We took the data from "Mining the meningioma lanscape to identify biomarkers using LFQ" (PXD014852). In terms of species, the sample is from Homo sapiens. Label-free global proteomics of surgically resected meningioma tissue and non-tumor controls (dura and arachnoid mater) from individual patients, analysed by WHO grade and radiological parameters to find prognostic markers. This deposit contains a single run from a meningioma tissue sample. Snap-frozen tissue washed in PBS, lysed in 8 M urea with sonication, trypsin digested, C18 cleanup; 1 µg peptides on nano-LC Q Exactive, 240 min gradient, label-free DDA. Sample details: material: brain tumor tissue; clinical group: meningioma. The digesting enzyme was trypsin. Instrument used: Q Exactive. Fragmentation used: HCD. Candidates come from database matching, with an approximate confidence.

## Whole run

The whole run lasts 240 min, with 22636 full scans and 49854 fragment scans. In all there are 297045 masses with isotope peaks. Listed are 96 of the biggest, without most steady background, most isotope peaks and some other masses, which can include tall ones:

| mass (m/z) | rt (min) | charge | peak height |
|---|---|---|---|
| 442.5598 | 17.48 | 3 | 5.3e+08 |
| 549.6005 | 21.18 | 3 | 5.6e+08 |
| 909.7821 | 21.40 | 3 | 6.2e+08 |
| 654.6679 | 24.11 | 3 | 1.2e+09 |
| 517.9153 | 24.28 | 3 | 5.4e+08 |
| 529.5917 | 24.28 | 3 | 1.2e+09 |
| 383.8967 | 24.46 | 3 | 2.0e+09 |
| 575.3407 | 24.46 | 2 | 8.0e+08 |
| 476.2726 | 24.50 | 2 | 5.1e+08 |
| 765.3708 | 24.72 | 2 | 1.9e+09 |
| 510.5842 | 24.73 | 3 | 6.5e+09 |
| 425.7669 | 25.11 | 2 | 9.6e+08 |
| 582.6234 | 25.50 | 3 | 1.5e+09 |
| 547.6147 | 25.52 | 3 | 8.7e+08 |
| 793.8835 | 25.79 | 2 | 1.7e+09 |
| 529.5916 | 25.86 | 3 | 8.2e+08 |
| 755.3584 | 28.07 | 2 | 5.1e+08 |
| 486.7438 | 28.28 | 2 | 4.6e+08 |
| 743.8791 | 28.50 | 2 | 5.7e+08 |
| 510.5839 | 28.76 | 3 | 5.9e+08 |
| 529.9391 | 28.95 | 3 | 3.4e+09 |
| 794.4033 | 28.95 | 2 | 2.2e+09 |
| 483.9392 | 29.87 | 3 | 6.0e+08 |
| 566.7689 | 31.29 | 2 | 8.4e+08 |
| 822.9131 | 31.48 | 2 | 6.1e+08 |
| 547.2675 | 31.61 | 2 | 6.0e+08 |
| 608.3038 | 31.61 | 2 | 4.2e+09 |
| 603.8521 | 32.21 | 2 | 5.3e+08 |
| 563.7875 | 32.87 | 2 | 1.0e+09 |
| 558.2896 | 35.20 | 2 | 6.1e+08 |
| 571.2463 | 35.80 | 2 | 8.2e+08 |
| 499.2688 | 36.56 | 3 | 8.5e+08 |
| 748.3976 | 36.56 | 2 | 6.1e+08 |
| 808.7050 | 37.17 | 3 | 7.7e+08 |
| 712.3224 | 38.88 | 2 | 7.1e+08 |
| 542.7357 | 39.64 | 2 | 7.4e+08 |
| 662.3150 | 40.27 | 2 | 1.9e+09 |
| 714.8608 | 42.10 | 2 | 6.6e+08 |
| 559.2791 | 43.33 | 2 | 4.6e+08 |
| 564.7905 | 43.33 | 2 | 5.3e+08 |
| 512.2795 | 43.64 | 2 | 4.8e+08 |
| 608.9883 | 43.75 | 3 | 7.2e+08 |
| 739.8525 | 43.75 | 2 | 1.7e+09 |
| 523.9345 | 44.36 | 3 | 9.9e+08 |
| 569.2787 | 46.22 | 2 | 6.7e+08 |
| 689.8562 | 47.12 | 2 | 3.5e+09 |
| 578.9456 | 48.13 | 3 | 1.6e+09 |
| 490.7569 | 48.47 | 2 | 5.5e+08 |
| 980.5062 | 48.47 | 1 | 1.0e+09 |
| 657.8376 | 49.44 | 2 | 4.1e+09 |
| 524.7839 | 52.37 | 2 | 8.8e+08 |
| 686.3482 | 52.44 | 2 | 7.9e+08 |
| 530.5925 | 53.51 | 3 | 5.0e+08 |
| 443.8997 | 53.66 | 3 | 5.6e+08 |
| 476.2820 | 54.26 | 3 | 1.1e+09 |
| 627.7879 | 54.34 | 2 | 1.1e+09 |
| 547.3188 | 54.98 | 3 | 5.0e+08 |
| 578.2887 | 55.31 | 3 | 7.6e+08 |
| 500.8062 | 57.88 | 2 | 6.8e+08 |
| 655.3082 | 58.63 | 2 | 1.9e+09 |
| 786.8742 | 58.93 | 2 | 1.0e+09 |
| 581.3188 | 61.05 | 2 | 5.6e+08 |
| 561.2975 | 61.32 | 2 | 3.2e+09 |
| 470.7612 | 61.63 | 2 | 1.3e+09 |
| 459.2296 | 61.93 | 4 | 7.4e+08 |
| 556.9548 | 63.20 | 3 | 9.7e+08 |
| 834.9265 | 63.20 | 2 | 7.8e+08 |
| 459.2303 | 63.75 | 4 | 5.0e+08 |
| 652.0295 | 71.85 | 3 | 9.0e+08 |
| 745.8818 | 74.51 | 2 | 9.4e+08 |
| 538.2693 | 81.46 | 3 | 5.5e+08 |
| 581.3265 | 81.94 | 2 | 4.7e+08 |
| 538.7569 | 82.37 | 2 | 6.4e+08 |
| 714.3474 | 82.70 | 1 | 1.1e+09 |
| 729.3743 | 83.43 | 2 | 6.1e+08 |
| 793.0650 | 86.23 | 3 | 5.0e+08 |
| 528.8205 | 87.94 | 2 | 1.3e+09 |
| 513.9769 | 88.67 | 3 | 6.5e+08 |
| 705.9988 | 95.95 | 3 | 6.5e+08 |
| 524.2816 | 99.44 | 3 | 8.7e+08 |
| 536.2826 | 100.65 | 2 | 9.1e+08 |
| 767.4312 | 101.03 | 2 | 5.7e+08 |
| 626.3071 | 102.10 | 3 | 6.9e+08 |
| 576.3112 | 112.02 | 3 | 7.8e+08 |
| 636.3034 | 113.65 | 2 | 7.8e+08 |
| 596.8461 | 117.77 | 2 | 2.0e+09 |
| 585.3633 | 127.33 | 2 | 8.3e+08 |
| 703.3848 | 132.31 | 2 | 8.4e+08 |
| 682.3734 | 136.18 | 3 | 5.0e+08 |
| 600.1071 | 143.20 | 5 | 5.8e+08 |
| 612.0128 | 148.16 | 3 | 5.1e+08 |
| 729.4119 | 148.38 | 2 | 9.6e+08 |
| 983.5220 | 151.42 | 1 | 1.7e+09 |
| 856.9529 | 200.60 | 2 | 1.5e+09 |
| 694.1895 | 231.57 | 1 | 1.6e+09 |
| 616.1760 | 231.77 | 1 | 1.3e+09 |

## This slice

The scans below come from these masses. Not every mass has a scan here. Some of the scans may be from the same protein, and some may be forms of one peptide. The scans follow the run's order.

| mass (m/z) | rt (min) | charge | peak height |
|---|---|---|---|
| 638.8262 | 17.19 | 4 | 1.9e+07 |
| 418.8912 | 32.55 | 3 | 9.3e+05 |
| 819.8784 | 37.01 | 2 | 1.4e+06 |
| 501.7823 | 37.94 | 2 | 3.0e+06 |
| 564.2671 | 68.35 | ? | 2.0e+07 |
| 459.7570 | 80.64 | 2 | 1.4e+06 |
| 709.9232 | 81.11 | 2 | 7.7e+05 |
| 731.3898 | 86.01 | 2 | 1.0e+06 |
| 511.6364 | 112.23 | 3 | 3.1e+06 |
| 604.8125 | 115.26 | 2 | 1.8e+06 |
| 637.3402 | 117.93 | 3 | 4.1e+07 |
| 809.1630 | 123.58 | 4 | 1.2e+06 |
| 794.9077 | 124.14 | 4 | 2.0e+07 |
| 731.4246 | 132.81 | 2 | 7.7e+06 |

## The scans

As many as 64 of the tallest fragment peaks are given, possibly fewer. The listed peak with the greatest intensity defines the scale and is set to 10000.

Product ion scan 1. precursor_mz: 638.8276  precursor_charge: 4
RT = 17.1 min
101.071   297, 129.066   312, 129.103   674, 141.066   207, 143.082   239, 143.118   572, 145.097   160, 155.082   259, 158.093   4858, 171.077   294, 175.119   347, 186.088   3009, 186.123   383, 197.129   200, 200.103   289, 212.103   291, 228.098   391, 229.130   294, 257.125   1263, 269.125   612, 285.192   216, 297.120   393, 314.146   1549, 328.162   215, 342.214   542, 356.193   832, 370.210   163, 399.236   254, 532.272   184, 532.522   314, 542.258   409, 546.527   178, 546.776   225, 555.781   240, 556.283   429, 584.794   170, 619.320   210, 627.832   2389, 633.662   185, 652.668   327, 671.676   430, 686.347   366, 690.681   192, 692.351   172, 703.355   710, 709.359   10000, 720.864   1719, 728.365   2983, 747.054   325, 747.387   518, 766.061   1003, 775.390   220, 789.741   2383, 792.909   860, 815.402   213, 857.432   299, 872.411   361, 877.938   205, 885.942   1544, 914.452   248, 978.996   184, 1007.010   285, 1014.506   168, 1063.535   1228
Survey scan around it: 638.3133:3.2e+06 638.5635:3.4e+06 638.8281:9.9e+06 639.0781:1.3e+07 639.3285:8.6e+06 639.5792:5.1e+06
Sequences that fit: not identified

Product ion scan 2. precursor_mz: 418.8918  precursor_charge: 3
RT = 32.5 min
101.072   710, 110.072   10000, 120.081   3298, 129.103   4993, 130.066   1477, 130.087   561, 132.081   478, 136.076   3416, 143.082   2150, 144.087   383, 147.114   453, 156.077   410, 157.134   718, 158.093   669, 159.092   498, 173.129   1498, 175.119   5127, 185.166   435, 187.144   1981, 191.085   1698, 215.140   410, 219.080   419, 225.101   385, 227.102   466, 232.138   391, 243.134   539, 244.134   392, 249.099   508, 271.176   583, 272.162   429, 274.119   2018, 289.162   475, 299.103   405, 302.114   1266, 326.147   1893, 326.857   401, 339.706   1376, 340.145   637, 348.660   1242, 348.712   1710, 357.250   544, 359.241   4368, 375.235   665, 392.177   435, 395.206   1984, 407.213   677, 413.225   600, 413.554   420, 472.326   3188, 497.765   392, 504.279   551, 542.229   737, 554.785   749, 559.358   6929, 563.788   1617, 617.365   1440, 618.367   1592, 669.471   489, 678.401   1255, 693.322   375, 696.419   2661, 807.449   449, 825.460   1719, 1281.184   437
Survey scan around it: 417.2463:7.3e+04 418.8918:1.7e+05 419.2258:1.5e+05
Sequences that fit:
#1 KDWEHSIALR	confident, 99%
From: Scavenger receptor class A member 5 (SCARA5, Q6ZMJ2)
Fragment matches:
110.072 → immonium H
158.093 → y1-NH3
159.092 → immonium W
175.119 → y1
225.101 → int. HS
227.102 → b2-NH3
271.176 → y2-NH3
272.162 → int. SIA
274.119 → int. DW-CO
302.114 → int. DW
339.706 → y6-H2O 2+
340.145 → b5-NH3 2+
348.660 → b5 2+
348.712 → y6 2+
359.241 → y3
392.177 → b6 2+
472.326 → y4
497.765 → y8-NH3 2+
542.229 → b4-NH3
554.785 → y9-H2O 2+
559.358 → y5
563.788 → y9 2+
678.401 → y6-H2O
696.419 → y6
807.449 → y7-H2O
825.460 → y7

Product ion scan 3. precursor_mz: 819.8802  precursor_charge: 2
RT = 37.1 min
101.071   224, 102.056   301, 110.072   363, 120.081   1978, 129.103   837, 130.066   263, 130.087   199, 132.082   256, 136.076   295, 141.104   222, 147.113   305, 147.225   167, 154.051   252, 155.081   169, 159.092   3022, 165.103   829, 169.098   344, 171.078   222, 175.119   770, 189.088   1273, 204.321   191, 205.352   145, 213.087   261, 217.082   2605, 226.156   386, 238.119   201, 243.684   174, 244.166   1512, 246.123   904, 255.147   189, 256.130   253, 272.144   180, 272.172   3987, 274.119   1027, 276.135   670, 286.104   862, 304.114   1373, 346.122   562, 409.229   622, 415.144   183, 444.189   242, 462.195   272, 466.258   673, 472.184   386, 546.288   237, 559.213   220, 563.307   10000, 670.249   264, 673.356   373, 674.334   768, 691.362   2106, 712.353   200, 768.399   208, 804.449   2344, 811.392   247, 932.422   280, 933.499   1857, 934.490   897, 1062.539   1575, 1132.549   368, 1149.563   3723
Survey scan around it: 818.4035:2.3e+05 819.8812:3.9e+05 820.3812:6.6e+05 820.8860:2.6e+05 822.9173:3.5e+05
Sequences that fit:
#1 SESWSEELQPGHPR	confident, 99%
From: Junctional cadherin 5-associated protein (JCAD, Q9P266)
Fragment matches:
101.071 → immonium Q
102.056 → immonium E
110.072 → immonium H
155.081 → int. PG
159.092 → immonium W
175.119 → y1
189.088 → a2
217.082 → b2
246.123 → int. SW-CO
255.147 → y2-NH3
272.172 → y2
274.119 → int. SW
286.104 → b3-H2O
304.114 → b3
346.122 → int. SEE
409.229 → y3
466.258 → y4
472.184 → b4-H2O
546.288 → y5-NH3
559.213 → b5-H2O
563.307 → y5
674.334 → y6-NH3
691.362 → y6
804.449 → y7
933.499 → y8
1062.539 → y9
1132.549 → y10-NH3
1149.563 → y10

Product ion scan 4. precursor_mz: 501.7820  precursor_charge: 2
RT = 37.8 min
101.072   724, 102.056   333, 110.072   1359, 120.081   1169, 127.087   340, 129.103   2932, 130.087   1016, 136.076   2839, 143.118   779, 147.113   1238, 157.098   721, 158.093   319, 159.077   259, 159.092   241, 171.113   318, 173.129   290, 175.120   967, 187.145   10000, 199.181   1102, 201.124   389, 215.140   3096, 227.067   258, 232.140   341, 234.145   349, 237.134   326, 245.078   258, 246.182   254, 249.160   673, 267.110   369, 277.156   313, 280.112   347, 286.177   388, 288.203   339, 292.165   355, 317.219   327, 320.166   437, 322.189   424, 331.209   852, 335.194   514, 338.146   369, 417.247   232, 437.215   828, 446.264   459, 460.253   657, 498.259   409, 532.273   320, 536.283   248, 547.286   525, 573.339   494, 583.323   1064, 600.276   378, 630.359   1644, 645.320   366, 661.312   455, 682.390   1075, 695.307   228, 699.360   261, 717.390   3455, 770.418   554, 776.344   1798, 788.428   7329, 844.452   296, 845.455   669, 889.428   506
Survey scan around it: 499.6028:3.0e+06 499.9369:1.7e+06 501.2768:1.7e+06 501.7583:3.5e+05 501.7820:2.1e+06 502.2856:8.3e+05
Sequences that fit:
#1 TLASGLEVGR	confident, 99%
From: Sodium/potassium-transporting ATPase subunit alpha-2 (ATP1A2, P50993)
Fragment matches:
102.056 → immonium E
129.103 → int. VG-CO
143.118 → int. GL-CO
157.098 → int. VG
158.093 → y1-NH3
159.077 → int. AS
171.113 → int. GL
175.120 → y1
187.145 → a2
215.140 → b2
232.140 → y2
286.177 → b3
331.209 → y3
460.253 → y4
573.339 → y5
630.359 → y6
717.390 → y7
770.418 → y8-H2O
788.428 → y8

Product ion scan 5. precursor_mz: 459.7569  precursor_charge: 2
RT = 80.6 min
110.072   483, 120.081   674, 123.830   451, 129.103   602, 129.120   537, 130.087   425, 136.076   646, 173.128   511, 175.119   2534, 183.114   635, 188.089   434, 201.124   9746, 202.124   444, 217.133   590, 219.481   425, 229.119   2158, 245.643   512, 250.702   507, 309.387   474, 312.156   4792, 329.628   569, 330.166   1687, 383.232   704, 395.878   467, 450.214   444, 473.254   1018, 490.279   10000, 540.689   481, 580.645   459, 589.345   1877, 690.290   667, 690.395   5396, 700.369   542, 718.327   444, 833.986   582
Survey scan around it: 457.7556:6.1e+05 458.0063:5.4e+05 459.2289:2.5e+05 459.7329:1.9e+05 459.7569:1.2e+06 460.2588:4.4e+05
Sequences that fit:
#1 DLTVPFAR	confident, 98%
From: Histidine--tRNA ligase, cytoplasmic (HARS1, P12081) (or a close relative)
Fragment matches:
120.081 → immonium F
175.119 → y1
201.124 → a2
229.119 → b2
245.643 → y4 2+
312.156 → b3-H2O
330.166 → b3
473.254 → y4-NH3
490.279 → y4
589.345 → y5
690.395 → y6

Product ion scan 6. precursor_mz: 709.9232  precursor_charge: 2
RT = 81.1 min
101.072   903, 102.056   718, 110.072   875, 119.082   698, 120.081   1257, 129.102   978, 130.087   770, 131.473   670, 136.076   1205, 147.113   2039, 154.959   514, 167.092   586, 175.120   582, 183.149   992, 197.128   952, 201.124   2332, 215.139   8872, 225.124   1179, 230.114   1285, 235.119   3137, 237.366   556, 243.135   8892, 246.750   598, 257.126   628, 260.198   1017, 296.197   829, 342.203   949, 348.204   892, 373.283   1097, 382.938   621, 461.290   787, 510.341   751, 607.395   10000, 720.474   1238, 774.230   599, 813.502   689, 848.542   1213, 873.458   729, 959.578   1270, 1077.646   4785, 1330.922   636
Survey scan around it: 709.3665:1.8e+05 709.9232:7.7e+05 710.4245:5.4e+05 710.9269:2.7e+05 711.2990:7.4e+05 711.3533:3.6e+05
Sequences that fit:
#1 ELVTQQLPHLLK	confident, 99%
From: Protein S100-A13 (S100A13, Q99584)
Fragment matches:
101.072 → immonium Q
102.056 → a1
110.072 → immonium H
129.102 → y1-H2O
130.087 → y1-NH3
147.113 → y1
201.124 → int. VT
215.139 → a2
225.124 → b2-H2O
230.114 → int. TQ
235.119 → int. PH
243.135 → b2
257.126 → int. QQ
260.198 → y2
342.203 → b3
348.204 → int. LPH
373.283 → y3
461.290 → int. LPHL
510.341 → y4
607.395 → y5
720.474 → y6
848.542 → y7
959.578 → y8-NH3
1077.646 → y9

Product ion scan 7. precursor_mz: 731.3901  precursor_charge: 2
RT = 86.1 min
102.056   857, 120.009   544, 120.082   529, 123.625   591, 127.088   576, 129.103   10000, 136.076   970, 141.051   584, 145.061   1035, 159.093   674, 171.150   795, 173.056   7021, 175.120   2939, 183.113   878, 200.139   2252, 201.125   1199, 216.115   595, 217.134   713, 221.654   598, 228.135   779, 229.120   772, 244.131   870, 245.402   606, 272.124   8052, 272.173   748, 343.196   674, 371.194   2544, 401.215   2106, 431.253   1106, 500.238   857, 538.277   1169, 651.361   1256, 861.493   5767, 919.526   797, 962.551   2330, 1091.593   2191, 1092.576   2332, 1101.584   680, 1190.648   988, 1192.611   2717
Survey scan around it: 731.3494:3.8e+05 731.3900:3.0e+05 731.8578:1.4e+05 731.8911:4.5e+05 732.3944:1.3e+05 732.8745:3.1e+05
Sequences that fit:
#1 (carb)-EVVETPLLHPER	probable, 90%
From: 26S proteasome regulatory subunit 7 (PSMC2, P35998)
Fragment matches:
102.056 → immonium E
145.061 → a1
173.056 → b1
175.120 → y1
201.125 → int. VE-CO
229.120 → int. VE
244.131 → a2
272.124 → b2
343.196 → a3
371.194 → b3
401.215 → y3
431.253 → y7 2+
500.238 → b4
538.277 → y4
651.361 → y5
861.493 → y7
962.551 → y8
1091.593 → y9
1190.648 → y10

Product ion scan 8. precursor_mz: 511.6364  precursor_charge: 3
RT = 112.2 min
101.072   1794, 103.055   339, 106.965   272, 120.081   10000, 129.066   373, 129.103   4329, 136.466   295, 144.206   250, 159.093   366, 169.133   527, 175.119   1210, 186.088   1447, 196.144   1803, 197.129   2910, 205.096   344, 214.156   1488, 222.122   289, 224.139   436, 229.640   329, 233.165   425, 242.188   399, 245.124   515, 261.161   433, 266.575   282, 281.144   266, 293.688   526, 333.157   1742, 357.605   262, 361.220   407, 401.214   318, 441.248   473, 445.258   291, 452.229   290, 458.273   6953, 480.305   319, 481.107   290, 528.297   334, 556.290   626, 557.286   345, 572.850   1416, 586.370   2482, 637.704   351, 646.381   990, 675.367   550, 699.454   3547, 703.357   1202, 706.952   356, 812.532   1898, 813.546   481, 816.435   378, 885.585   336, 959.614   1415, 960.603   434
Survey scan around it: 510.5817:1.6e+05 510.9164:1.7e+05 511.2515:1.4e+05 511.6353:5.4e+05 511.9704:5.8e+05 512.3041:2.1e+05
Sequences that fit:
#1 QLFGQFLLKPVSR	confident, 99%
From: Junctional cadherin 5-associated protein (JCAD, Q9P266)
Fragment matches:
101.072 → a1
120.081 → immonium F
169.133 → int. PV-CO
175.119 → y1
186.088 → int. GQ
197.129 → int. PV
205.096 → int. FG
214.156 → a2
224.139 → b2-H2O
229.640 → y4 2+
233.165 → int. LF-CO
242.188 → int. LK
245.124 → y2-NH3
261.161 → int. LF
293.688 → y5 2+
333.157 → int. FGQ
361.220 → y3
441.248 → y4-NH3
458.273 → y4
480.305 → y8 2+
556.290 → b5-H2O
572.850 → y10 2+
586.370 → y5
646.381 → y11 2+
699.454 → y6
703.357 → b6-H2O
812.532 → y7
816.435 → b7-H2O
959.614 → y8

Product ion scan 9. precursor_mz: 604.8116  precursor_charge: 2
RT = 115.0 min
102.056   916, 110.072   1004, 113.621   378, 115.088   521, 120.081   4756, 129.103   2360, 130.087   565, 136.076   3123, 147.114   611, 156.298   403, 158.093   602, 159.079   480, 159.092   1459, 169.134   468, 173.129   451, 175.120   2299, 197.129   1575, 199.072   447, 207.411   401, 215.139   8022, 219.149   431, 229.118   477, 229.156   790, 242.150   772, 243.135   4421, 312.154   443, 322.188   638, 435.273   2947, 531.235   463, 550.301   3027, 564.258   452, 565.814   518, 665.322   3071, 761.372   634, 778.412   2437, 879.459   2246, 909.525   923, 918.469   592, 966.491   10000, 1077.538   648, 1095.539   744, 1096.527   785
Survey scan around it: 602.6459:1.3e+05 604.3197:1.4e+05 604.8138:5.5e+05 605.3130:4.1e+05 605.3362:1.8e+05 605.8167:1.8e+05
Sequences that fit:
#1 IESTLDDLFR	confident, 99%
From: Agrin (AGRN, O00468)
Fragment matches:
102.056 → immonium E
120.081 → immonium F
158.093 → y1-NH3
175.120 → y1
215.139 → a2
229.118 → int. LD
243.135 → b2
312.154 → b3-H2O
322.188 → y2
435.273 → y3
550.301 → y4
665.322 → y5
778.412 → y6
879.459 → y7
966.491 → y8
1095.539 → y9

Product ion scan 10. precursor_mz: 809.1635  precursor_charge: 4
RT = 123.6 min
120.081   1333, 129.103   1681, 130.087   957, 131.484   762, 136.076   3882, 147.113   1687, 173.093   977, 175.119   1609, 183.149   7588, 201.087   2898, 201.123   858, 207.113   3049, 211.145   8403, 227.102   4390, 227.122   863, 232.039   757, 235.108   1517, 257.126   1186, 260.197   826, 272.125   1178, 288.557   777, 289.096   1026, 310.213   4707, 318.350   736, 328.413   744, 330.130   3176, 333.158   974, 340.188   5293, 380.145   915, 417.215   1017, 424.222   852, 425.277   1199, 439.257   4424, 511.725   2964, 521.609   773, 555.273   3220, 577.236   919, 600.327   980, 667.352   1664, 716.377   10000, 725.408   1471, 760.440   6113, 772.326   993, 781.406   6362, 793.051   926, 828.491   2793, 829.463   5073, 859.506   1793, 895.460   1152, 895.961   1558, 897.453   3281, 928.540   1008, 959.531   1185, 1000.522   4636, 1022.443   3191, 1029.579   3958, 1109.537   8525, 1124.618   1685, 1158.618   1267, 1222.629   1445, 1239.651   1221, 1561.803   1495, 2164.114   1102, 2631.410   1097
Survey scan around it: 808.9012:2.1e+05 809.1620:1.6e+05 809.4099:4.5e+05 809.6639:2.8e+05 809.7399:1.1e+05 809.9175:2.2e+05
Sequences that fit:
#1 YASIC(cam)QQNGIVPIVEPEILPDGDH(cam)DLKR	unlikely, 30%
From: Fructose-bisphosphate aldolase A (ALDOA, P04075) (or a close relative), if the peptide is right
Fragment matches:
136.076 → immonium Y
175.119 → y1
207.113 → a2
235.108 → b2
310.213 → int. IVP
340.188 → int. PEI
417.215 → b4-H2O
439.257 → int. PIVE
555.273 → y9 2+
667.352 → y17 3+
725.408 → y5
781.406 → y13 2+
895.460 → y15 2+
895.961 → y15 2+ M+1
897.453 → y7
1000.522 → y17 2+
1022.443 → b9
1109.537 → y9
1222.629 → y10
1561.803 → y13

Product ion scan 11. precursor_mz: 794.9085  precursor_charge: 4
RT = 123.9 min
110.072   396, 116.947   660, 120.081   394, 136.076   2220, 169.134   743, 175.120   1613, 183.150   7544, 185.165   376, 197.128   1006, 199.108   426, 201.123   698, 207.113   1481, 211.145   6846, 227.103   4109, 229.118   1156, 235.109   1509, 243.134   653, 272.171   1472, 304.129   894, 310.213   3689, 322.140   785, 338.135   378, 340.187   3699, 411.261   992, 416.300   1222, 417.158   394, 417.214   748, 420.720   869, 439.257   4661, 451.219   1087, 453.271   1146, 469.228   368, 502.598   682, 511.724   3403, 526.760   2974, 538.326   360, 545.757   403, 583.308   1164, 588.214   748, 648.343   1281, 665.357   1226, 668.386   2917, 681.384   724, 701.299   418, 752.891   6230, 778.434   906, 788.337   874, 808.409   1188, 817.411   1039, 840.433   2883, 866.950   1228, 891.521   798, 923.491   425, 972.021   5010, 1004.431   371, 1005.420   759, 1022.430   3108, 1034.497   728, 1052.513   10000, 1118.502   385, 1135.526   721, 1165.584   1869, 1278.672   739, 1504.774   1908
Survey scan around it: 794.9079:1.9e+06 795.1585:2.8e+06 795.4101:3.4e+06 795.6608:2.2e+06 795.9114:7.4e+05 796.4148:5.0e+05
Sequences that fit:
#1 YASIC(cam)QQNGIVPIVEPEILPDGDHDLKR	confident, 99%
From: Fructose-bisphosphate aldolase A (ALDOA, P04075) (or a close relative)
Fragment matches:
110.072 → immonium H
136.076 → immonium Y
169.134 → int. VP-CO
175.120 → y1
183.150 → int. PI-CO
197.128 → int. VP
199.108 → int. EP-CO
201.123 → int. SI
207.113 → a2
211.145 → int. PI
227.103 → int. EP
229.118 → int. VE
235.109 → b2
243.134 → int. EI
304.129 → b3-H2O
310.213 → int. IVP
322.140 → b3
340.187 → int. PEI
416.300 → y3
417.158 → int. C(cam)QQ
417.214 → b4-H2O
420.720 → y7 2+
439.257 → int. PIVE
453.271 → int. PEIL
469.228 → y8-H2O 2+
526.760 → y9 2+
583.308 → y10 2+
648.343 → y17 3+
668.386 → y5
752.891 → y13 2+
808.409 → y14-H2O 2+
817.411 → y14 2+
840.433 → y7
866.950 → y15 2+
923.491 → y16 2+
972.021 → y17 2+
1004.431 → b9-H2O
1005.420 → b9-NH3
1022.430 → b9
1034.497 → y9-H2O
1052.513 → y9
1118.502 → b10-NH3
1135.526 → b10
1165.584 → y10
1278.672 → y11
1504.774 → y13

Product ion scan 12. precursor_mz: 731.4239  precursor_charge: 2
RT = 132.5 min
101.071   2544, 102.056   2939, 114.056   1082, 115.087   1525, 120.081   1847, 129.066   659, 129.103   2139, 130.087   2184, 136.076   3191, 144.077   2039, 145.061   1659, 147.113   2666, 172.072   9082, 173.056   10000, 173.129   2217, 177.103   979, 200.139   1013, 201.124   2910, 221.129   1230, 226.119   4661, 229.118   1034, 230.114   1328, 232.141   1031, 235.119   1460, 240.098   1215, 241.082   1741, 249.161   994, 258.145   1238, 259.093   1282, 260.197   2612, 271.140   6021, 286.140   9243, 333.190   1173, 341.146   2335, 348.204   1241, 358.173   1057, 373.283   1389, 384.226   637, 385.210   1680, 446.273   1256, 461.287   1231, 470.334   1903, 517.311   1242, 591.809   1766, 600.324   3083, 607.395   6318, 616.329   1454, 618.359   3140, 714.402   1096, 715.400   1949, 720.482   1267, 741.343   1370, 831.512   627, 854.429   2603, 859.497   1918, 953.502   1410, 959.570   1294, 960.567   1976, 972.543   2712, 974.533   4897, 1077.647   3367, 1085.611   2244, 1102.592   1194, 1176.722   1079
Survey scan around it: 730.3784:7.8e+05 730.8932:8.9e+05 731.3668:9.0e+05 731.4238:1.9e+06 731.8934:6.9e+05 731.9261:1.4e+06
Compared with scan 6, the neutral mass is about 43.00 Da heavier. Recurring here: scan 6's y1, y2, y3, y5, y6 and y9. Moved by the same mass: that scan's b2 to 286.140, b3 to 385.210.
Sequences that fit:
#1 (carb)-ELVTQQLPHLLK	probable, 90%
From: Protein S100-A13 (S100A13, Q99584)
Fragment matches:
101.071 → immonium Q
102.056 → immonium E
129.103 → y1-H2O
130.087 → y1-NH3
145.061 → a1
147.113 → y1
173.056 → b1
258.145 → a2
260.197 → y2
286.140 → b2
348.204 → int. LPH
358.173 → int. TQQ
373.283 → y3
385.210 → b3
461.287 → int. LPHL
607.395 → y5
720.482 → y6
831.512 → y7-NH3
959.570 → y8-NH3
1077.647 → y9
1176.722 → y10

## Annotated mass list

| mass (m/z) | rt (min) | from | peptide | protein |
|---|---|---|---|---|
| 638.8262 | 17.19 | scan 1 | unknown | - |
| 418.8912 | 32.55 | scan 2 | KDWEHSIALR | SCARA5 |
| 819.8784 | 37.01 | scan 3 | SESWSEELQPGHPR | JCAD |
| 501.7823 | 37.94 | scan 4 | TLASGLEVGR | ATP1A2 |
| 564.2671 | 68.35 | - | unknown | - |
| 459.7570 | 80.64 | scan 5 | DLTVPFAR | HARS1 (or a close relative) |
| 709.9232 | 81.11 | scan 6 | ELVTQQLPHLLK | S100A13 |
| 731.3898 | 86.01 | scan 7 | (carb)-EVVETPLLHPER | PSMC2 |
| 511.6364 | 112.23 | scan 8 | QLFGQFLLKPVSR | JCAD |
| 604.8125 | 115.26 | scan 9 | IESTLDDLFR | AGRN |
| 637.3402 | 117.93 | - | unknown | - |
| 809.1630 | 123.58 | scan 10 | YASIC(cam)QQNGIVPIVEPEILPDGDH(cam)DLKR (only a guess) | ALDOA (or a close relative), if the peptide is right |
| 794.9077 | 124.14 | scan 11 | YASIC(cam)QQNGIVPIVEPEILPDGDHDLKR | ALDOA (or a close relative) |
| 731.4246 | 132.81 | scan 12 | (carb)-ELVTQQLPHLLK | S100A13 |

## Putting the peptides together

- Scans 3 and 8: 2 peptides of Junctional cadherin 5-associated protein (JCAD, Q9P266). These scans cover residues 814-826 and 913-926 of its 1359 residues.